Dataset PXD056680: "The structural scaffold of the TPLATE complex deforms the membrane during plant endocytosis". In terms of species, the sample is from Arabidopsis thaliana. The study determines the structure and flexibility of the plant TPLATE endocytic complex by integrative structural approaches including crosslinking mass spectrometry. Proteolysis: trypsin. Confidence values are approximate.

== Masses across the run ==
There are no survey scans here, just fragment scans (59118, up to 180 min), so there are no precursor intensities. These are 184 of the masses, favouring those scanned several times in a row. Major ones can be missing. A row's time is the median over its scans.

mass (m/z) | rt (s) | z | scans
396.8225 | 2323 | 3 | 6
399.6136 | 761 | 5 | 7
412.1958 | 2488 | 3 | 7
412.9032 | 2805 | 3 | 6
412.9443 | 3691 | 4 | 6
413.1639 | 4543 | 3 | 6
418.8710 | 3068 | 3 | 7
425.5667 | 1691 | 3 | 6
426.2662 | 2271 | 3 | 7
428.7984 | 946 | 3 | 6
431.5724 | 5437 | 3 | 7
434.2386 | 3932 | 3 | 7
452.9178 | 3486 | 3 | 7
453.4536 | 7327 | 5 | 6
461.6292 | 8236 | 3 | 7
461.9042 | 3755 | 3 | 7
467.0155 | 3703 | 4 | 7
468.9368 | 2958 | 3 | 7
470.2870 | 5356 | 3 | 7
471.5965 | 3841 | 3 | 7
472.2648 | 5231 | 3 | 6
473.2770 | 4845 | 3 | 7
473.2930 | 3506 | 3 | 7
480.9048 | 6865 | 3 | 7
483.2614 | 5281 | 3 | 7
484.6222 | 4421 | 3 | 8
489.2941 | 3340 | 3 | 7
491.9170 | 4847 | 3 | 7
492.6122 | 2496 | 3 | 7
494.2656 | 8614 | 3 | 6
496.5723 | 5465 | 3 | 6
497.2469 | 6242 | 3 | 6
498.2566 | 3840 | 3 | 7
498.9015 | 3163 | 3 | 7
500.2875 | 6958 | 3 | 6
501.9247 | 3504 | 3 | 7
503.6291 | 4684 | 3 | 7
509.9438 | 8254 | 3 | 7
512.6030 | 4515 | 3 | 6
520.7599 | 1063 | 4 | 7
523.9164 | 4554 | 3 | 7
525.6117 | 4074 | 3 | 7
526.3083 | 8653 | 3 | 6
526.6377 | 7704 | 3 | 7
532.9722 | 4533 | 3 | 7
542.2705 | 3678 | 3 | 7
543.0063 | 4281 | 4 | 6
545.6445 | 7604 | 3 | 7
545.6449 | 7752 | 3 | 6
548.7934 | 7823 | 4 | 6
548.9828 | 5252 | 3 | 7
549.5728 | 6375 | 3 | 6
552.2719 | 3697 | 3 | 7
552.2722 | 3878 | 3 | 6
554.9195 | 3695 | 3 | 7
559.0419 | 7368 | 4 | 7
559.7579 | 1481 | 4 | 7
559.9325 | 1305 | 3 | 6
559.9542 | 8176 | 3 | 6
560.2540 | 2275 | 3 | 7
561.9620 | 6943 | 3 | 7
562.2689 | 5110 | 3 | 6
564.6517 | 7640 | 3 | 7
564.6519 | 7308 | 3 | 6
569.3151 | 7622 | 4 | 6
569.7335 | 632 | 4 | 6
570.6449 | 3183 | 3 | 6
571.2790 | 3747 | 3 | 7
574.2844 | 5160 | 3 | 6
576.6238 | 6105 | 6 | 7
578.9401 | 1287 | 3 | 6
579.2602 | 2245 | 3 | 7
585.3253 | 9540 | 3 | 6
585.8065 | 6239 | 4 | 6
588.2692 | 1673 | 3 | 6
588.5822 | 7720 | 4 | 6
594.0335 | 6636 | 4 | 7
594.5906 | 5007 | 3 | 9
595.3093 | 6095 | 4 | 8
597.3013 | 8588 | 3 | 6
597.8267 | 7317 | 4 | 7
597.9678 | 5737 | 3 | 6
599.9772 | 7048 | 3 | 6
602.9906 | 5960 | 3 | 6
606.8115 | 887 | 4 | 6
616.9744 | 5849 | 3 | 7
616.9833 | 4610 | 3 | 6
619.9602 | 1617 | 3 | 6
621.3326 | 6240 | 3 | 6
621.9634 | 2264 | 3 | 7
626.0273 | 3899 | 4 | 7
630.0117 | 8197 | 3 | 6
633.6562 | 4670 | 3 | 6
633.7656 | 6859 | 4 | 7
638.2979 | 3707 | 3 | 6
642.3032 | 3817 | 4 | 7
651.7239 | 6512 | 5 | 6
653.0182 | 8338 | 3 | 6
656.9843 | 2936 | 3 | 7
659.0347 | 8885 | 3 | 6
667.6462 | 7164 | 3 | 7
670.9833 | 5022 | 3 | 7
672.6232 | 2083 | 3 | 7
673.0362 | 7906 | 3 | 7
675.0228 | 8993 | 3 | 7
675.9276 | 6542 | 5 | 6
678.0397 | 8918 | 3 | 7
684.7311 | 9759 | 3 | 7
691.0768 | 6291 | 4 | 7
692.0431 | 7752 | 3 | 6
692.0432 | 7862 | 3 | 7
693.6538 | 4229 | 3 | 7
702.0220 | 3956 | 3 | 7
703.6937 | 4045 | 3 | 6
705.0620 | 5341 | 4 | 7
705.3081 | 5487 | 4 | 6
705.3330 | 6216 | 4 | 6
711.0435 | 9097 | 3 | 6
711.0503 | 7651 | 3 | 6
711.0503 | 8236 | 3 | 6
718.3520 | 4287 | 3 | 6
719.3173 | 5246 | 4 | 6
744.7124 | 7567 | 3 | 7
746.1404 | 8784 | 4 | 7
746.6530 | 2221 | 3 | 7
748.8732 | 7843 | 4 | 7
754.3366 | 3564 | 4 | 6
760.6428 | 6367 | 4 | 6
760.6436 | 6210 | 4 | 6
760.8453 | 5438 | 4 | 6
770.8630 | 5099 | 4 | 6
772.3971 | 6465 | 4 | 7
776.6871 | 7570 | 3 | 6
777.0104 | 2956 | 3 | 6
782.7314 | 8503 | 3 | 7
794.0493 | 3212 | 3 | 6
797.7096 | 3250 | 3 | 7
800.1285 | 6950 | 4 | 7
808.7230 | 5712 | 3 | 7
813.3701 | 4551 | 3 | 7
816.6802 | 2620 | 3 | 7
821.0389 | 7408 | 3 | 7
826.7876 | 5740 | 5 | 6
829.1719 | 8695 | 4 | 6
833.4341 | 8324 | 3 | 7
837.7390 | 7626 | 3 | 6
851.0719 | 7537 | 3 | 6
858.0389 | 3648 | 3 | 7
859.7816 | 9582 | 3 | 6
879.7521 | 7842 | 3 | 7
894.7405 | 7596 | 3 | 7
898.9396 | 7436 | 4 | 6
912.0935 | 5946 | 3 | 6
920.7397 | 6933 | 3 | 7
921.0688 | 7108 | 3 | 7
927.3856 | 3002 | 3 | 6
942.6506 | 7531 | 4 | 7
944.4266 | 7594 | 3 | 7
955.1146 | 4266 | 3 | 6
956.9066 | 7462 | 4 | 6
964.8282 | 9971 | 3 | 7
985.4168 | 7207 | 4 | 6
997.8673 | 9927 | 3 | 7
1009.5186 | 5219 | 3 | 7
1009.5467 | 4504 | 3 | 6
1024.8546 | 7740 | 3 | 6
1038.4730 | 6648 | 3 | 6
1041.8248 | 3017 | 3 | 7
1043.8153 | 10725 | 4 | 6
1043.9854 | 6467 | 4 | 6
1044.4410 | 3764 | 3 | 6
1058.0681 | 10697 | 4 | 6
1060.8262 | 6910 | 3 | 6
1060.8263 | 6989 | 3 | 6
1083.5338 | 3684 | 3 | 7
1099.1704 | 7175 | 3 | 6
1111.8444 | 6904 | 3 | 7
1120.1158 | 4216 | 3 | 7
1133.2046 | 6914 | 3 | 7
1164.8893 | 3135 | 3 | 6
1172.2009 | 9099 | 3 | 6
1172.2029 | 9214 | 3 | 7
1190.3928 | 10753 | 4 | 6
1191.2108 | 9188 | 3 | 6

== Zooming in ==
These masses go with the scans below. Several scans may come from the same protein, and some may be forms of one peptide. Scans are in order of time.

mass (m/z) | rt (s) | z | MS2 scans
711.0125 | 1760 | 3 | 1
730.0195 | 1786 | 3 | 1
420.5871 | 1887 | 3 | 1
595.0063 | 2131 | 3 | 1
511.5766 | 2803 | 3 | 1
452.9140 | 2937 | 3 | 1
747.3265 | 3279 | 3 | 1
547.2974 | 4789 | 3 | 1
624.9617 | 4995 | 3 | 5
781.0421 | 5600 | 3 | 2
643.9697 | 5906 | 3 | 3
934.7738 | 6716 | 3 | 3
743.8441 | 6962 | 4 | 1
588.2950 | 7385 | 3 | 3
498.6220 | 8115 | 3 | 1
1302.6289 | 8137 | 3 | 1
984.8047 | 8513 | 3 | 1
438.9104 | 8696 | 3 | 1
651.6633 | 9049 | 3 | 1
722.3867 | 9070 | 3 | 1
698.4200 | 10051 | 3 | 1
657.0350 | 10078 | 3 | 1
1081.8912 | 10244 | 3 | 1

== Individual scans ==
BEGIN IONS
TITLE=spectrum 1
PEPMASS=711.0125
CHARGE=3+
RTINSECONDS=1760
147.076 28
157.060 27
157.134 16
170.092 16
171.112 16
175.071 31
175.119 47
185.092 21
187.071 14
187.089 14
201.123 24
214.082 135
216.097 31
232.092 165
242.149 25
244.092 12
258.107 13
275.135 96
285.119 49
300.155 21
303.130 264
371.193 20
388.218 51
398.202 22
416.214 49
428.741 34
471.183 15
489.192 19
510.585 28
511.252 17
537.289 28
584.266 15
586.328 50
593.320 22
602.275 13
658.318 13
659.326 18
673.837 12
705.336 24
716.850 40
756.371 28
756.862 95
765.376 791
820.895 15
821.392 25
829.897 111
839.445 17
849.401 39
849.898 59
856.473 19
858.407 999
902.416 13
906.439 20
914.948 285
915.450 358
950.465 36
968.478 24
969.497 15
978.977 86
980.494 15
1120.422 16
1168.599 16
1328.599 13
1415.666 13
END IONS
Peak assignments: y1 (175.119), y5 (586.328), y7 (856.473), y7²⁺ (428.741), y10²⁺ (593.320), y12²⁺ (716.850), y13²⁺ (765.376), y14²⁺ (829.897), y15²⁺ (858.407), y16²⁺ (914.948), y17²⁺ (950.465), b2 (175.071), b3 (232.092), b4 (303.130), b5 (416.214), b7 (602.275), y7-NH3 (839.445), y8-NH3 (968.478), y10-NH3 (1168.599), y12-NH3 (1415.666), y13-H2O²⁺ (756.371), y13-NH3²⁺ (756.862), y14-H2O²⁺ (820.895), y14-NH3²⁺ (821.392), y15-H2O²⁺ (849.401), y15-NH3²⁺ (849.898), y16-NH3²⁺ (906.439), b2-H2O (157.060), b3-H2O (214.082), b4-H2O (285.119), b5-H2O (398.202), b7-H2O (584.266), a2 (147.076), a4 (275.135), a5 (388.218), prec-NH3³⁺ (705.336), internal IG (171.112), internal PS (185.092), internal GE (187.071), internal SI (201.123), internal SGA (216.097), internal GAI (242.149), internal EN (244.092), internal IGE (300.155), internal AIGE (371.193), y16²⁺ iso1 (915.450)
Assignment: SSGAIGEPSC[+57.0215]SIENRPINSR [99%]
Source protein: GYF domain-containing protein (C24_LOCUS2709, A0A5S9W2N9)

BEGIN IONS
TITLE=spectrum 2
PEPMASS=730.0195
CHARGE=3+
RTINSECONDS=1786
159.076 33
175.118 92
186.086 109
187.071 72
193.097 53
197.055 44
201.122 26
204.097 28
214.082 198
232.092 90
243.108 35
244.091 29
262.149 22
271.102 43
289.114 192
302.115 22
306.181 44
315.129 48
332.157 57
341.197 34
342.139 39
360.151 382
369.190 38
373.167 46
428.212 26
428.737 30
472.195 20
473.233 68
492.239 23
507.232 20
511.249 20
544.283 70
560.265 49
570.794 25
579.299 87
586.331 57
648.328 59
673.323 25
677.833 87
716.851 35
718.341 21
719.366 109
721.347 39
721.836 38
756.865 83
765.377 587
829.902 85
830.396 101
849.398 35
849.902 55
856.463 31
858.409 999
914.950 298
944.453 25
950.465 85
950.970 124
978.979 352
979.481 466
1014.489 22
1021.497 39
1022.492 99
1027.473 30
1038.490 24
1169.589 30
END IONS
Relative to scan 1, this peptide measures about 57.02 Da heavier. The peaks in common include that scan's y7, y7²⁺, y12²⁺, y13²⁺, y14²⁺, y15²⁺, y16²⁺ and y17²⁺. Shifted by that mass: that scan's b2 to 232.092, b3 to 289.114, b4 to 360.151, b5 to 473.233.
Peak assignments: y1 (175.118), y2 (262.149), y5 (586.331), y7 (856.463), y7²⁺ (428.737), y12²⁺ (716.851), y13²⁺ (765.377), y14²⁺ (829.902), y15²⁺ (858.409), y16²⁺ (914.950), y17²⁺ (950.465), y18²⁺ (978.979), y19²⁺ (1022.492), b2 (232.092), b3 (289.114), b4 (360.151), b5 (473.233), y13-NH3²⁺ (756.865), y15-H2O²⁺ (849.398), y15-NH3²⁺ (849.902), b2-H2O (214.082), b3-H2O (271.102), b4-H2O (342.139), a2 (204.097), a4 (332.157), internal GE-CO (159.076), internal GE (187.071), internal SI (201.122), internal EN (244.091), y17²⁺ iso1 (950.970), y18²⁺ iso1 (979.481)
Assignment: [+57.0215]-SSGAIGEPSC[+57.0215]SIENRPINSR [90%]
Source protein: GYF domain-containing protein (C24_LOCUS2709, A0A5S9W2N9)

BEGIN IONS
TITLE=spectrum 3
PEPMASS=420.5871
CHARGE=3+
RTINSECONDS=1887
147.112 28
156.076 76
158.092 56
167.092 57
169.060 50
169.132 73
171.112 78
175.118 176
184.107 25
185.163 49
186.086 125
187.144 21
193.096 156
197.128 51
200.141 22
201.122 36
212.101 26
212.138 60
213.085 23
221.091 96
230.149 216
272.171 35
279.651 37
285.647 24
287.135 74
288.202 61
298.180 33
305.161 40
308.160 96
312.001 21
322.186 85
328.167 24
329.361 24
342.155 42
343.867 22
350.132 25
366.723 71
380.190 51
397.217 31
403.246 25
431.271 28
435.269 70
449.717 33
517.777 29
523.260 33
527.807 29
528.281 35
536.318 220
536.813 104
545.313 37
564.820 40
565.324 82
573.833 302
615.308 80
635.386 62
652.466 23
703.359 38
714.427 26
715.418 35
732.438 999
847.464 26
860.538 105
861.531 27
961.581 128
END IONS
Peak assignments: y1 (175.118), y2 (322.186), y3 (435.269), y4 (536.318), y5 (635.386), y6 (732.438), y6²⁺ (366.723), y7 (860.538), y8 (961.581), y10²⁺ (573.833), b2 (171.112), y1-NH3 (158.092), y2-NH3 (305.161), y6-H2O (714.427), y6-NH3 (715.418), y9-NH3²⁺ (536.813), y10-NH3²⁺ (565.324), internal PV-CO (169.132), internal GQ (186.086), internal PV (197.128), internal VT (201.122), internal TK-H2O (212.138), internal TK (230.149), internal GQT (287.135)
Assignment: IGQTKPVTIFR [99%]
Source protein: Protein CHROMATIN REMODELING 19 (ETL1, Q9ZUL5)

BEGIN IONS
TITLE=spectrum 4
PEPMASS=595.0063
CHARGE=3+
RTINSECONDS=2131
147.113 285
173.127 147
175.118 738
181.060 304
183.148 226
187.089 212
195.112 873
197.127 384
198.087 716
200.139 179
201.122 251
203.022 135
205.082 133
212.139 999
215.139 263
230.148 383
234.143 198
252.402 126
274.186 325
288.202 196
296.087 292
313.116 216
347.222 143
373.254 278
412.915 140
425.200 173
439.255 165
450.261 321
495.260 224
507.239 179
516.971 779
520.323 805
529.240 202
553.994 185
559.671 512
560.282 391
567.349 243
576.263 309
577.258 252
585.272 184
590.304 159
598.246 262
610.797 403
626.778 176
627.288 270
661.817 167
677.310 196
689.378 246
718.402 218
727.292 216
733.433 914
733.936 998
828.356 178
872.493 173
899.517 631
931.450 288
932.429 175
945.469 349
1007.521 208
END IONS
Peak assignments: nothing assigned
Assignment: none found

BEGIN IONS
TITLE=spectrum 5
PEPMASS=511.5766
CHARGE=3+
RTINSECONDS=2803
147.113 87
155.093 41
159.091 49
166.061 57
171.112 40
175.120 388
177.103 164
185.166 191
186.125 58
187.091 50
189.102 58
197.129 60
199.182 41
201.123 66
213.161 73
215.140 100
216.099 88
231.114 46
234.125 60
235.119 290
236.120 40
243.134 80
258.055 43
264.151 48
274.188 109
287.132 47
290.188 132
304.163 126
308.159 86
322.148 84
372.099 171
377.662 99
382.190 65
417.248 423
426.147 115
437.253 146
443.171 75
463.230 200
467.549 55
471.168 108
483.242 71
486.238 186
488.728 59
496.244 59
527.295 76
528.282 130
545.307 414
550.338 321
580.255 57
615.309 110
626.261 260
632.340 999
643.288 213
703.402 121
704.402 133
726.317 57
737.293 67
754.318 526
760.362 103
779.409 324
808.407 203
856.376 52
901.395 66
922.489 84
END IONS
Peak assignments: y1 (175.120), y2 (304.163), y3 (417.248), y4 (545.307), y5 (632.340), y6 (779.409), b2 (235.119), b3 (382.190), b5 (626.261), b6 (754.318), b6²⁺ (377.662), b7 (901.395), y4-H2O (527.295), y4-NH3 (528.282), y4-H2O²⁺ (264.151), y5-NH3 (615.309), y5-NH3²⁺ (308.159), b6-NH3 (737.293), internal LE-CO (215.140), internal SQ (216.099), internal LE (243.134), b2 iso1 (236.120)
Assignment: PHFEDQFSQLER [99%]
Source protein: GYF domain-containing protein (C24_LOCUS2709, A0A5S9W2N9)

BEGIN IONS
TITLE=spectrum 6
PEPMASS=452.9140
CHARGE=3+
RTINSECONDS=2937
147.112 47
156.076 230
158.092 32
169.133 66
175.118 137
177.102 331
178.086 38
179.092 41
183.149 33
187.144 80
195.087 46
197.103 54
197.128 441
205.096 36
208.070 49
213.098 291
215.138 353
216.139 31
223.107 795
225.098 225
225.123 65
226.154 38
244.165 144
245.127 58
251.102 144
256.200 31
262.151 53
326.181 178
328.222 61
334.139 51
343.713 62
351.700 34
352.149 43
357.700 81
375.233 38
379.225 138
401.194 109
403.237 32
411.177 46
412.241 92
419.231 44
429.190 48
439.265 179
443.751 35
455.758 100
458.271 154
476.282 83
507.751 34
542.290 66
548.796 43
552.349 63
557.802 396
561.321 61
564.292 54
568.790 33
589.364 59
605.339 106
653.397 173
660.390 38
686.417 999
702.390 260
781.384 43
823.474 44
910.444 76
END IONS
Peak assignments: y1 (175.118), y2 (262.151), y3 (375.233), y4 (476.282), y5 (589.364), y6 (686.417), y6²⁺ (343.713), y7 (823.474), y7²⁺ (412.241), y8²⁺ (455.758), y10²⁺ (557.802), y1-NH3 (158.092), y4-H2O (458.271), y7-H2O²⁺ (403.237), y10-H2O²⁺ (548.796), y11-H2O²⁺ (605.339), b2-H2O (225.123), a2 (215.138), internal ITI (328.222), internal GFSH (429.190)
Assignment: EIGFSHPITISR [99%]
Source protein: Transducin/WD40 repeat-like superfamily protein (At3g45620, F4J6P6)

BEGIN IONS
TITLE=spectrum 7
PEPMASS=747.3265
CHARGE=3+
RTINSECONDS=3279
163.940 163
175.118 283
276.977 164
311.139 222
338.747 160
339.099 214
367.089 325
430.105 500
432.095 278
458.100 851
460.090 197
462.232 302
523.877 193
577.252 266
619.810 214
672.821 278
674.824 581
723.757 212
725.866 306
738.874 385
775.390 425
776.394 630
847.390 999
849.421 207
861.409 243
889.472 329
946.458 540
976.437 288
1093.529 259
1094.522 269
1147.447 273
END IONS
Peak assignments: y1 (175.118), y4 (462.232), y5 (577.252), y8 (847.390), y9 (946.458), y10 (1093.529), b10 (1147.447)
Assignment: GC[+57.0215]HGDLNETYFVGNVDEASR [90%]
Source protein: Methionine aminopeptidase 1A (MAP1A, Q9SLN5)

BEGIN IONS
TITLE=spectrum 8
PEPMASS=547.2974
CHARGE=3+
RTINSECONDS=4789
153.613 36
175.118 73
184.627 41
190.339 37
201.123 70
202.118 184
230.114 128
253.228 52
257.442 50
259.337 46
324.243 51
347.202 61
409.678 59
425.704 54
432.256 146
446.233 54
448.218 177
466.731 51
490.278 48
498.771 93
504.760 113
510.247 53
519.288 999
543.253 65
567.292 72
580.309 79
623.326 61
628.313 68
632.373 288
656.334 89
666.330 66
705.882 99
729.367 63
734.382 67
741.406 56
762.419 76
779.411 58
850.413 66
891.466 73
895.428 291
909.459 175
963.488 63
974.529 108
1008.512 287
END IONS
Peak assignments: y1 (175.118), y4 (432.256), y5 (519.288), y6 (632.373), y9 (974.529), y13²⁺ (705.882), y14²⁺ (741.406), b2 (230.114), b5 (567.292), b8 (895.428), b8²⁺ (448.218), b9 (1008.512), b9²⁺ (504.760), a2 (202.118), internal LS (201.123)
Assignment: [+57.0215]-TALSHVDNLISGVTR [85%]
Source protein: Large ribosomal subunit protein uL6z/uL6y (RPL9B, P49209)

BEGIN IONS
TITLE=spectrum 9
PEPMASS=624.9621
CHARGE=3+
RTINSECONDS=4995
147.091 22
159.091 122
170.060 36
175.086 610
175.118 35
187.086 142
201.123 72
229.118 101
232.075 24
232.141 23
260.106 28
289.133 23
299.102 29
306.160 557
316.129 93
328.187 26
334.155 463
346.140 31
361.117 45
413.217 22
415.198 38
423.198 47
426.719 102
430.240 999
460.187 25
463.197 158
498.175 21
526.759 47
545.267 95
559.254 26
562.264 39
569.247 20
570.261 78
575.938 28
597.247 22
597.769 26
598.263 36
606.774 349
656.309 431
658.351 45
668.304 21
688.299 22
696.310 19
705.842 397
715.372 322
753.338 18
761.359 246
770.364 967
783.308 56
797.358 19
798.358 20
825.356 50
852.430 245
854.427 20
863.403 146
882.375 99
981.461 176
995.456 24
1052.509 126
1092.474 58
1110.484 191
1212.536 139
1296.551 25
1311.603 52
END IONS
Peak assignments: y1 (175.118), y2 (232.141), y4 (430.240), y5 (545.267), y6 (658.351), y7 (715.372), y8 (852.430), y8²⁺ (426.719), y10 (1052.509), y10²⁺ (526.759), y11 (1212.536), y11²⁺ (606.774), y12 (1311.603), y12²⁺ (656.309), y13²⁺ (705.842), y14²⁺ (770.364), y15²⁺ (863.403), y15³⁺ (575.938), b2 (334.155), b3 (463.197), b4 (562.264), y4-NH3 (413.217), y11-H2O²⁺ (597.769), y11-NH3²⁺ (598.263), y14-H2O²⁺ (761.359), a2 (306.160), internal EV-CO (201.123), internal EV (229.118), internal C[+57.0215]A (232.075), internal VC[+57.0215] (260.106), internal WE (316.129), internal EVV (328.187), internal C[+57.0215]AE (361.117), internal WEV (415.198), internal HGID (423.198), internal VC[+57.0215]AE (460.187), internal C[+57.0215]AEH (498.175), W immonium (159.091)
Assignment: FWEVVC[+57.0215]AEHGIDPTGR [99%]
Source protein: Tubulin beta-3 chain (TUBB3, Q9ASR0)

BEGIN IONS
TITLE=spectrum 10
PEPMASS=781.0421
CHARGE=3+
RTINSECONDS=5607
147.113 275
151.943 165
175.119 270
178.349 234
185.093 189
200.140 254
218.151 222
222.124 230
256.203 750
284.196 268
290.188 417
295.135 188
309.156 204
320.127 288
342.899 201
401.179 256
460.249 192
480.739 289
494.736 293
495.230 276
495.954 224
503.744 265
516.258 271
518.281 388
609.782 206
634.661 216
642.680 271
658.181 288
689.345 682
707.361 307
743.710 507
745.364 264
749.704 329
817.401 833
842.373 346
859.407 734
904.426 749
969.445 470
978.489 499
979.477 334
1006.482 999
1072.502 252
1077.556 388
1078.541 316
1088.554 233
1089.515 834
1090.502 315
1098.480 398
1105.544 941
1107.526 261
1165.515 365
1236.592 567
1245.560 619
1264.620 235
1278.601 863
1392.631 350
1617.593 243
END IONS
Peak assignments: y1 (147.113), y2 (218.151), y4 (518.281), y6 (689.345), y8 (817.401), y9 (904.426), y11 (1089.515), y12 (1236.592), b6 (745.364), b7 (859.407), b8 (1006.482), b8²⁺ (503.744), b9 (1105.544), b18²⁺ (969.445), y2-H2O (200.140), y11-NH3 (1072.502), y12-H2O²⁺ (609.782), b4-NH3 (516.258), b7-NH3 (842.373), b8-H2O²⁺ (494.736), b8-NH3²⁺ (495.230), a8 (978.489), a9 (1077.556)
Assignment: QTFRPDNFVFGQSGAGNNWAK [99%]
Source protein: Tubulin beta-3 chain (TUBB3, Q9ASR0)

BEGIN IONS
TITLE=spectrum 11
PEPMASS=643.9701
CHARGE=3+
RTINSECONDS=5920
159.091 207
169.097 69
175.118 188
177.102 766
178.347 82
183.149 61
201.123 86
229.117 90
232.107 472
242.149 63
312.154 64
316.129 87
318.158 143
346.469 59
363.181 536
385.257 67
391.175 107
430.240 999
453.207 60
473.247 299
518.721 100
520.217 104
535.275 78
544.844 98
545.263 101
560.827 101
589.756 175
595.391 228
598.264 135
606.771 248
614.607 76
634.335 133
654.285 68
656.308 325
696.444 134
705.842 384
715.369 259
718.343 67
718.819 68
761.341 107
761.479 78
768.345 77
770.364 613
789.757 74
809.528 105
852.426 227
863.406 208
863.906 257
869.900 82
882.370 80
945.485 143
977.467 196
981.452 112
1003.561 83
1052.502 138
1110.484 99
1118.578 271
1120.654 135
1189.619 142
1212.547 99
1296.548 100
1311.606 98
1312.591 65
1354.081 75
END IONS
Relative to scan 9, this peptide measures about 57.02 Da heavier. Shared peaks include that scan's y10, y11, y11²⁺, y12, y12²⁺, y13²⁺, y14²⁺ and y15²⁺. Shifted by that mass: scan 9's b2 to 391.175, b3 to 520.217.
Peak assignments: y1 (175.118), y4 (430.240), y5 (545.263), y7 (715.369), y8 (852.426), y10 (1052.502), y11 (1212.547), y11²⁺ (606.771), y12 (1311.606), y12²⁺ (656.308), y13²⁺ (705.842), y14²⁺ (770.364), y15²⁺ (863.406), b2 (391.175), b3 (520.217), b5 (718.343), y11-NH3²⁺ (598.264), a1 (177.102), a2 (363.181), internal EV-CO (201.123), internal EV (229.117), internal WE (316.129), W immonium (159.091), y15²⁺ iso1 (863.906)
Assignment: [+57.0215]-FWEVVC[+57.0215]AEHGIDPTGR [75%]
Source protein: Tubulin beta-3 chain (TUBB3, Q9ASR0), if the peptide is right

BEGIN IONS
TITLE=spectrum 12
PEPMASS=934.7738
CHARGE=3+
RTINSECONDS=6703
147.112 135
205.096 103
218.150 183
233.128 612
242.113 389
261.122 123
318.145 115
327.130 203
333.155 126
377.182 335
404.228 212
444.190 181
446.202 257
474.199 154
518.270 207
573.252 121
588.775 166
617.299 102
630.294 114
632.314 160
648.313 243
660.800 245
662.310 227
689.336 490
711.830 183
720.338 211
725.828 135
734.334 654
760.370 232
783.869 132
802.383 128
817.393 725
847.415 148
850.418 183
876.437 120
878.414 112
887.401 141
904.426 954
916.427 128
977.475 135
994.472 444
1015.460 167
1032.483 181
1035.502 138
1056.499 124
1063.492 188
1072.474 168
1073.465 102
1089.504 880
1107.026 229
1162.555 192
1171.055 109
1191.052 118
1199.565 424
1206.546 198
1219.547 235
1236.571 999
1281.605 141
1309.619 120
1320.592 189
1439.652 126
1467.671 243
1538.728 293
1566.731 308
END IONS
Compared with scan 10, the neutral mass is about 461.20 Da heavier. Recurring here: that scan's y1, y2, y4, y6, y8, y9, y11 and y12. Moved by the same mass, divided by the ion's charge: that scan's b6 to 1206.546 (b11 here), b7 to 1320.592 (b12 here), b8 to 1467.671 (b13 here), b8²⁺ to 734.334 (b13²⁺ here), b9 to 1566.731 (b14 here).
Peak assignments: y1 (147.112), y2 (218.150), y3 (404.228), y4 (518.270), y5 (632.314), y6 (689.336), y7 (760.370), y8 (817.393), y9 (904.426), y10 (1032.483), y11 (1089.504), y12 (1236.571), y19²⁺ (1056.499), y20²⁺ (1107.026), y21²⁺ (1171.055), y22²⁺ (1199.565), b3 (242.113), b9 (994.472), b11 (1206.546), b12 (1320.592), b12²⁺ (660.800), b13 (1467.671), b13²⁺ (734.334), b14 (1566.731), b14²⁺ (783.869), y9-NH3 (887.401), y10-NH3 (1015.460), y11-NH3 (1072.474), y12-NH3 (1219.547), b5-H2O (444.190), b13-NH3²⁺ (725.828), a14 (1538.728), internal FG (205.096), internal PY-CO (233.128), internal PY (261.122), internal GPY (318.145), internal PDN (327.130), internal FGQ (333.155), internal QTF (377.182), internal PYGQ (446.202), internal PDNF (474.199), internal PDNFVF (720.338)
Assignment: SGPYGQTFRPDNFVFGQSGAGNNWAK [99%]
Source protein: Tubulin beta-3 chain (TUBB3, Q9ASR0)

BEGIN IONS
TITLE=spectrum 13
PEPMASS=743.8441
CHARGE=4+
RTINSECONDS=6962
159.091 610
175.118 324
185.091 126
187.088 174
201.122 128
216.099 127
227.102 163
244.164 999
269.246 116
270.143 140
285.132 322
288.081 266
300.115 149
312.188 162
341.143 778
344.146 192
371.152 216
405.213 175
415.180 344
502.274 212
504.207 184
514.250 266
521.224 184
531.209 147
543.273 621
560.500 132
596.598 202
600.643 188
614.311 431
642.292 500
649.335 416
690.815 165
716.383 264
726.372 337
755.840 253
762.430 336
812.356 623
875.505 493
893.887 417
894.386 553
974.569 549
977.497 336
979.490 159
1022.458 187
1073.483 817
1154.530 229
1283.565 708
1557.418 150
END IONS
Peak assignments: y2 (244.164), y5 (543.273), y6 (614.311), y10 (1073.483), b2 (285.132), b7 (894.386), b8²⁺ (521.224), b9 (1154.530), b10 (1283.565), b10²⁺ (642.292), b11²⁺ (690.815), b13²⁺ (812.356), b14²⁺ (893.887), b17²⁺ (1022.458), internal PS (185.091), internal EP (227.102), internal PSD (300.115), internal PEN (341.143), internal APSD (371.152), internal PENY (504.207), W immonium (159.091)
Assignment: FHQETHNFLEPENYIGSWEAPSDPK [99%]
Source protein: Stress response NST1-like protein (AXX17_At5g47930, A0A178UK08)

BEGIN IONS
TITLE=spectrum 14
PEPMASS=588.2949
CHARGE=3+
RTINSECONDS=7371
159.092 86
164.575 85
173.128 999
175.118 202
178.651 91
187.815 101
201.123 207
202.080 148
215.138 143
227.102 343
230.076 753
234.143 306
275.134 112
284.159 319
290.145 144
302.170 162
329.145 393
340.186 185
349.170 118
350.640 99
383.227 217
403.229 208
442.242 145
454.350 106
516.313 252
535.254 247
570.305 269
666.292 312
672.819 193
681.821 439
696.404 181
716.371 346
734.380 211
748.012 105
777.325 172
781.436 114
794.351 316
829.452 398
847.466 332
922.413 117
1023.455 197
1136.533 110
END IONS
Peak assignments: y2 (234.143), y3 (349.170), y4 (535.254), y5 (666.292), y6 (794.351), y7 (922.413), y8 (1023.455), y9 (1136.533), y11²⁺ (681.821), b2 (201.123), b3 (302.170), y6-NH3 (777.325), y11-H2O²⁺ (672.819), b3-H2O (284.159), b4-H2O (383.227), a2 (173.128), internal LT (215.138), internal PE (227.102), internal PEL (340.186), W immonium (159.092)
Assignment: SLTVPELTQQMWDSK [99%]
Source protein: Tubulin beta-3 chain (TUBB3, Q9ASR0) (or a close relative)

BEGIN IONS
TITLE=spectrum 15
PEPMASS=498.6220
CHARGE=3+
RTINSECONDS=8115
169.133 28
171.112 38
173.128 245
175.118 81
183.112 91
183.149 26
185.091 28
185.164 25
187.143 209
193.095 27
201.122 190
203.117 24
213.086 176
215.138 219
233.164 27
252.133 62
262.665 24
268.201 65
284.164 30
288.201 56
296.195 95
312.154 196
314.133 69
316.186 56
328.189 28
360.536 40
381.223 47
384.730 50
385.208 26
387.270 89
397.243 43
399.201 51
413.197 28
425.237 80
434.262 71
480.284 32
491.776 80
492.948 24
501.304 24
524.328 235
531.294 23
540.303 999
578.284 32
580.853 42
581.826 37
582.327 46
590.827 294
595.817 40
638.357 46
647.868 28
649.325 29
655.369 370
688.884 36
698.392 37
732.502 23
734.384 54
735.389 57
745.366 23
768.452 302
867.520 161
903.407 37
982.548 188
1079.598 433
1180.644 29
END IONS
Peak assignments: y1 (175.118), y2 (288.201), y3 (387.270), y4 (524.328), y4²⁺ (262.665), y5 (655.369), y5²⁺ (328.189), y6 (768.452), y6²⁺ (384.730), y7 (867.520), y7²⁺ (434.262), y8 (982.548), y8²⁺ (491.776), y9 (1079.598), y9²⁺ (540.303), y10 (1180.644), y10²⁺ (590.827), b2 (201.122), y9-H2O²⁺ (531.294), y10-H2O²⁺ (581.826), y11-H2O²⁺ (638.357), y12-H2O²⁺ (688.884), b2-H2O (183.112), b3-H2O (296.195), b4-H2O (397.243), a2 (173.128), prec-NH3³⁺ (492.948), internal PD-CO (185.091), internal TL-CO (187.143), internal PD (213.086), internal TL (215.138), internal PDV (312.154), internal TPD (314.133), internal TLT (316.186), internal PDVI (425.237), y10-H2O²⁺ iso1 (582.327)
Assignment: VTLTPDVIMHVLR [99%]
Source protein: Transducin/WD40 repeat-like superfamily protein (At3g45620, F4J6P6)

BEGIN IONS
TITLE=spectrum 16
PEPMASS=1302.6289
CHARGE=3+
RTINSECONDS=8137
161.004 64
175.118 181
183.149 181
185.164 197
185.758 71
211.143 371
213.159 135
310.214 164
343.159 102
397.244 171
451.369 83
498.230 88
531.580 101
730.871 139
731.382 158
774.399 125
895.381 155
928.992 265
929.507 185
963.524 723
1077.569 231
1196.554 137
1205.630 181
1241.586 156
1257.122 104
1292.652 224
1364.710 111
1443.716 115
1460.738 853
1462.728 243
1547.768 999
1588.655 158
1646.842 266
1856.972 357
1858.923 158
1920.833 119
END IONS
Peak assignments: y1 (175.118), y9 (963.524), y10 (1077.569), y12 (1205.630), y13 (1292.652), y15 (1460.738), y15²⁺ (730.871), y16 (1547.768), y16²⁺ (774.399), y17 (1646.842), y19 (1856.972), y19²⁺ (928.992), b2 (213.159), b18 (1920.833), y15-NH3 (1443.716), b15-H2O (1588.655), b17-H2O²⁺ (895.381), a2 (185.164), internal PL-CO (183.149), internal PL (211.143), internal PLV (310.214), internal SPAS (343.159), internal PLVS (397.244), internal PASGAN (498.230)
Assignment: VIGEDAYSTEHETSSNSLQ[+0.9840]PLVSPASGANPGSSLSFLR [40%]; alternatively VIGEDAYSTEHETSSN[+0.9840]SLQPLVSPASGANPGSSLSFLR [25%]; alternatively VIGEDAYSTEHETSSNSLQPLVSPASGANPGSSLSFLR picked at isotope +1 [25%]
Source protein: Autophagy-related protein 18d (ATG18D, Q0WPK3)

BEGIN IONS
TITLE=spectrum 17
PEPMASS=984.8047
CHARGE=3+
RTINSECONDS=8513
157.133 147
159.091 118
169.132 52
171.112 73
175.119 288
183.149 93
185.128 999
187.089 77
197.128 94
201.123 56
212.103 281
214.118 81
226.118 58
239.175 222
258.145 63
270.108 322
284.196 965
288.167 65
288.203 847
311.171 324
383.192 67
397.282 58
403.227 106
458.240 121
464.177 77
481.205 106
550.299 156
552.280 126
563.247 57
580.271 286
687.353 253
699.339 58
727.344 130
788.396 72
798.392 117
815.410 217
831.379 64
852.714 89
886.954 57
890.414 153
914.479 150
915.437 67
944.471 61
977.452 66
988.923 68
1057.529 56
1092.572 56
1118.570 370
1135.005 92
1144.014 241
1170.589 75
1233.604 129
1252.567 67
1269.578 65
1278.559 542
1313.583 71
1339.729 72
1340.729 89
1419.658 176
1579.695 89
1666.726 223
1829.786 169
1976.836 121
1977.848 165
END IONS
Peak assignments: y1 (175.119), y2 (288.203), y3 (403.227), y4 (550.299), y5 (687.353), y6 (815.410), y7 (914.479), y9 (1118.570), y10 (1233.604), y12 (1419.658), y13 (1579.695), y14 (1666.726), y15 (1829.786), y16 (1976.836), y16²⁺ (988.923), y19²⁺ (1144.014), y22²⁺ (1278.559), b2 (185.128), b3 (284.196), b4 (397.282), y6-NH3 (798.392), y19-H2O²⁺ (1135.005), a2 (157.133), internal AV (171.112), internal PN (212.103), internal NV (214.118), internal PGD (270.108), internal PNV (311.171), internal LPGD (383.192), internal PNVF (458.240), internal PGDPN (481.205), internal PGDPNV (580.271), y16 iso1 (1977.848)
Assignment: LAVLPGDPNVFYSC[+57.0215]GEDGFVQHFDIR [99%]
Source protein: Transducin/WD40 repeat-like superfamily protein (At3g45620, F4J6P6)

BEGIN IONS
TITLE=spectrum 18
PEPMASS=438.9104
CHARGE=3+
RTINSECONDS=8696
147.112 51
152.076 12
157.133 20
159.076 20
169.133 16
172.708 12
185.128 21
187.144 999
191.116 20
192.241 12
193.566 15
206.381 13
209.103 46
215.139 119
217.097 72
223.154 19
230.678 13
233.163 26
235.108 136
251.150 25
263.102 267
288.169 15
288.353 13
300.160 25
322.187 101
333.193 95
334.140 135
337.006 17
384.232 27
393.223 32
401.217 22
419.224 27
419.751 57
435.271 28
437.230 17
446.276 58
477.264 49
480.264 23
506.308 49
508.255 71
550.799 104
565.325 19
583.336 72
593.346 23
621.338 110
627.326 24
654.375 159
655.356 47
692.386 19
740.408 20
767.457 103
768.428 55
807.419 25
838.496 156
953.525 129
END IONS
Peak assignments: y1 (147.112), y2 (333.193), y3 (446.276), y4 (583.336), y5 (654.375), y6 (767.457), y6²⁺ (384.232), y7 (838.496), y7²⁺ (419.751), y8 (953.525), y8²⁺ (477.264), y9²⁺ (550.799), b2 (215.139), y4-H2O (565.325), a2 (187.144), internal AL-CO (157.133), internal AL (185.128), internal AH (209.103), internal HL-CO (223.154), internal FD-CO (235.108), internal HL (251.150), internal FD (263.102), internal LAH (322.187), internal FDA (334.140), internal ALAH (393.223), internal LAHL (435.271), internal HLW (437.230)
Assignment: TIFDALAHLWK [99%]
Source protein: Uncharacterized protein (AXX17_At4g41230, A0A178UUC0)

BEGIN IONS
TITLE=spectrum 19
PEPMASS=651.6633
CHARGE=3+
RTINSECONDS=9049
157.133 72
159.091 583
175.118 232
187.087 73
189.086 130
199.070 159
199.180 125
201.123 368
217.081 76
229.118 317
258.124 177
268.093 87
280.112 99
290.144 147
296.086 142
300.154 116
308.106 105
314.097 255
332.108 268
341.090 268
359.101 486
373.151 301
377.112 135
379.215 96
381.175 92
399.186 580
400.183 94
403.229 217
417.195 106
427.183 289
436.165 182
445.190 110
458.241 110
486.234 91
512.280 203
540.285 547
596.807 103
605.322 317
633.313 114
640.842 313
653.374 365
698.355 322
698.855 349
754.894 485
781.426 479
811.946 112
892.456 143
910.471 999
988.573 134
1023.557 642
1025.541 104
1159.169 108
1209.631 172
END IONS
Peak assignments: y1 (175.118), y2 (290.144), y3 (403.229), y4 (540.285), y5 (653.374), y6 (781.426), y7 (910.471), y8 (1023.557), y8²⁺ (512.280), y9 (1209.631), y9²⁺ (605.322), y10²⁺ (640.842), y11²⁺ (698.355), y12²⁺ (754.894), b2 (217.081), b3 (332.108), b4 (445.190), y7-H2O (892.456), y9-NH3²⁺ (596.807), b2-H2O (199.070), b3-H2O (314.097), b4-H2O (427.183), a2 (189.086), a4 (417.195), internal DI-CO (201.123), internal DI (229.118), internal AW (258.124), internal LDA (300.154), internal DAW (373.151), internal LDAW (486.234), W immonium (159.091), y11²⁺ iso1 (698.855)
Assignment: ESDILDAWLEQLHLDR [99%]
Source protein: Zinc finger CCCH domain-containing protein 56 (At5g12850, Q9LXV4)

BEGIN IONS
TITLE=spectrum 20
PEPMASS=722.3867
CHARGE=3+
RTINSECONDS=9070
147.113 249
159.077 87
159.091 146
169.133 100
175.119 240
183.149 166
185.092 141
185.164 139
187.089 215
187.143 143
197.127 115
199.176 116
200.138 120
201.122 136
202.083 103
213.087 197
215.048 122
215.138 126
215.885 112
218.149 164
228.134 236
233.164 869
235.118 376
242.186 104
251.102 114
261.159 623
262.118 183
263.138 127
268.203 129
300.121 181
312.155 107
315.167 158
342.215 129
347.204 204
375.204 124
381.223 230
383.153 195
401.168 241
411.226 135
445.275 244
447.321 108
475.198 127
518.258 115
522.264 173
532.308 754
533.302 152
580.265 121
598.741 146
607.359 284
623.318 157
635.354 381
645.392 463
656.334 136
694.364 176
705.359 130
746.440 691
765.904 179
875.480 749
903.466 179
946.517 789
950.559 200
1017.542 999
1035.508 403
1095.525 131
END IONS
Peak assignments: y1 (147.113), y2 (218.149), y4 (445.275), y5 (532.308), y6 (645.392), y7 (746.440), y8 (875.480), y9 (946.517), y10 (1017.542), y15²⁺ (765.904), b2 (261.159), b5 (522.264), b6 (635.354), b10 (1035.508), y2-H2O (200.138), y2-NH3 (201.122), a2 (233.164), a6 (607.359), internal PS (185.092), internal TL-CO (187.143), internal TL-H2O (197.127), internal SN (202.083), internal TL (215.138), internal NL (228.134), internal FGG (262.118), internal ISN (315.167), internal LFGG (375.204), internal PSDT (401.168)
Assignment: FLFGGLPSDTLAAETISNLAK [99%]
Source protein: Protein PAT1 homolog 1 (PAT1H1, F4J077)

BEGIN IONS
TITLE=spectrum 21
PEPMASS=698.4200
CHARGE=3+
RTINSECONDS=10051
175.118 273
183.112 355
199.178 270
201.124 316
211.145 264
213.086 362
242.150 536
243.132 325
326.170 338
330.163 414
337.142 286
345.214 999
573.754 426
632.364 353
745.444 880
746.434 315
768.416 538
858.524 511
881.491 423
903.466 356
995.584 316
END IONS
Peak assignments: y3 (345.214), y6 (632.364), y7 (745.444), y8 (858.524), b2 (201.124), b3 (330.163), b7 (768.416), b8 (881.491), b2-H2O (183.112), internal LP (211.145), internal LQ (242.150), internal EL (243.132), internal PEV (326.170)
Assignment: ISELPEVLLLQILSSLPTK [90%]
Source protein: F-box/FBD/LRR-repeat protein At3g51530 (At3g51530, Q501E9)

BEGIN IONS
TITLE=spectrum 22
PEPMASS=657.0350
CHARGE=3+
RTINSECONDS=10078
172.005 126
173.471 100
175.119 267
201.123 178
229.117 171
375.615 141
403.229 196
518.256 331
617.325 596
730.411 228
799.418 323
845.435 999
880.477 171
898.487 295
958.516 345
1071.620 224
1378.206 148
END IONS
Peak assignments: y1 (175.119), y3 (403.229), y4 (518.256), y5 (617.325), y6 (730.411), y7 (845.435), y8 (958.516), b2 (201.123), b8 (799.418), b9 (898.487), b9-H2O (880.477), internal ID (229.117)
Assignment: VTIEDALGVLIDIVDIDR [99%]
Source protein: Protein PAT1 homolog 1 (PAT1H1, F4J077)

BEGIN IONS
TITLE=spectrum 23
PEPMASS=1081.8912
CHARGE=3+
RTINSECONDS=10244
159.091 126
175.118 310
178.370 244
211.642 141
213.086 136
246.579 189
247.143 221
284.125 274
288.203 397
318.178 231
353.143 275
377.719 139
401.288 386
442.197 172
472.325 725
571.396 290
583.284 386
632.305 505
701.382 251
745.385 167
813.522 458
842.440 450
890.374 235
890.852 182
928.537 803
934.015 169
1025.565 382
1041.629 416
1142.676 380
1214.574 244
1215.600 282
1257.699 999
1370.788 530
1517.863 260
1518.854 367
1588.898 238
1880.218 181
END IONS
Peak assignments: y1 (175.118), y2 (288.203), y3 (401.288), y4 (472.325), y5 (571.396), y7 (813.522), y8 (928.537), y9 (1041.629), y10 (1142.676), y11 (1257.699), y12 (1370.788), y13 (1517.863), y14 (1588.898), b2 (247.143), b3 (318.178), b6 (632.305), b8 (842.440), b11 (1214.574), internal DP (213.086), internal ADP (284.125), internal PIWAD (583.284), W immonium (159.091), y13 iso1 (1518.854)
Assignment: FVAADQPIWADPADSAAFLDTIDELVAIIR [99%]
Source protein: Exocyst complex component EXO70B1 (EXO70B1, Q9FGH9)

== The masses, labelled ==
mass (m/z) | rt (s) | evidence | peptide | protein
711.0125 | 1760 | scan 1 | SSGAIGEPSC[+57.0215]SIENRPINSR | GYF domain-containing protein (A0A5S9W2N9)
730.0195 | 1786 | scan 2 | [+57.0215]-SSGAIGEPSC[+57.0215]SIENRPINSR | GYF domain-containing protein (A0A5S9W2N9)
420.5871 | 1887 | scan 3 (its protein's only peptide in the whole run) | IGQTKPVTIFR | ETL1 (rests on one peptide)
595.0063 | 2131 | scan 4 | unknown | -
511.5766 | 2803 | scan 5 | PHFEDQFSQLER | GYF domain-containing protein (A0A5S9W2N9)
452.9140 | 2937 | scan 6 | EIGFSHPITISR | Transducin/WD40 repeat-like superfamily protein (F4J6P6)
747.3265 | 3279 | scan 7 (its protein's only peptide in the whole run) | GC[+57.0215]HGDLNETYFVGNVDEASR | MAP1A (rests on one peptide)
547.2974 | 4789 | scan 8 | [+57.0215]-TALSHVDNLISGVTR | RPL9B
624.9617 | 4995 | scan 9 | FWEVVC[+57.0215]AEHGIDPTGR | TUBB3
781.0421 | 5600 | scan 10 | QTFRPDNFVFGQSGAGNNWAK | TUBB3
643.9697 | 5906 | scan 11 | [+57.0215]-FWEVVC[+57.0215]AEHGIDPTGR (uncertain) | TUBB3, if the peptide is right
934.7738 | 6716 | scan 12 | SGPYGQTFRPDNFVFGQSGAGNNWAK | TUBB3
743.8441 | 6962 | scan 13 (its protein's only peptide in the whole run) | FHQETHNFLEPENYIGSWEAPSDPK | Stress response NST1-like protein (A0A178UK08) (rests on one peptide)
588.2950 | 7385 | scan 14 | SLTVPELTQQMWDSK | TUBB3 (or a close relative)
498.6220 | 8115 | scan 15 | VTLTPDVIMHVLR | Transducin/WD40 repeat-like superfamily protein (F4J6P6)
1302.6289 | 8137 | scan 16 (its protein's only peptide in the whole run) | VIGEDAYSTEHETSSNSLQ[+0.9840]PLVSPASGANPGSSLSFLR (uncertain) | ATG18D (rests on one peptide)
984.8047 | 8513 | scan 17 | LAVLPGDPNVFYSC[+57.0215]GEDGFVQHFDIR | Transducin/WD40 repeat-like superfamily protein (F4J6P6)
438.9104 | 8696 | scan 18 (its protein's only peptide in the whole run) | TIFDALAHLWK | Uncharacterized protein (A0A178UUC0) (rests on one peptide)
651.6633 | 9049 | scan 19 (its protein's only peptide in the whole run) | ESDILDAWLEQLHLDR | At5g12850 (rests on one peptide)
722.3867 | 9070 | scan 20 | FLFGGLPSDTLAAETISNLAK | PAT1H1
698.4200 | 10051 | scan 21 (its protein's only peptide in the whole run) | ISELPEVLLLQILSSLPTK | At3g51530 (rests on one peptide)
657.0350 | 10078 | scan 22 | VTIEDALGVLIDIVDIDR | PAT1H1
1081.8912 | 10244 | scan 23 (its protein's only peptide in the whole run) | FVAADQPIWADPADSAAFLDTIDELVAIIR | EXO70B1 (rests on one peptide)

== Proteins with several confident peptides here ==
- Scans 1, 2 and 5: 2 peptides of GYF domain-containing protein (C24_LOCUS2709, A0A5S9W2N9). These scans cover residues 700-719 and 1021-1032 of its 1492 residues.
- Scans 6, 15 and 17: 3 peptides of Transducin/WD40 repeat-like superfamily protein (At3g45620, F4J6P6). These scans cover residues 22-33, 184-209 and 455-467 of its 515 residues.
- Scans 9, 10, 12 and 14: 4 peptides of Tubulin beta-3 chain (TUBB3, Q9ASR0). These scans cover residues 20-35, 78-103 and 283-297 of its 450 residues. 1 of the peptides could also come from a close relative. Scan 11 may belong here too.
- Scans 20 and 22: 2 peptides of Protein PAT1 homolog 1 (PAT1H1, F4J077). These scans cover residues 491-508 and 600-620 of its 782 residues.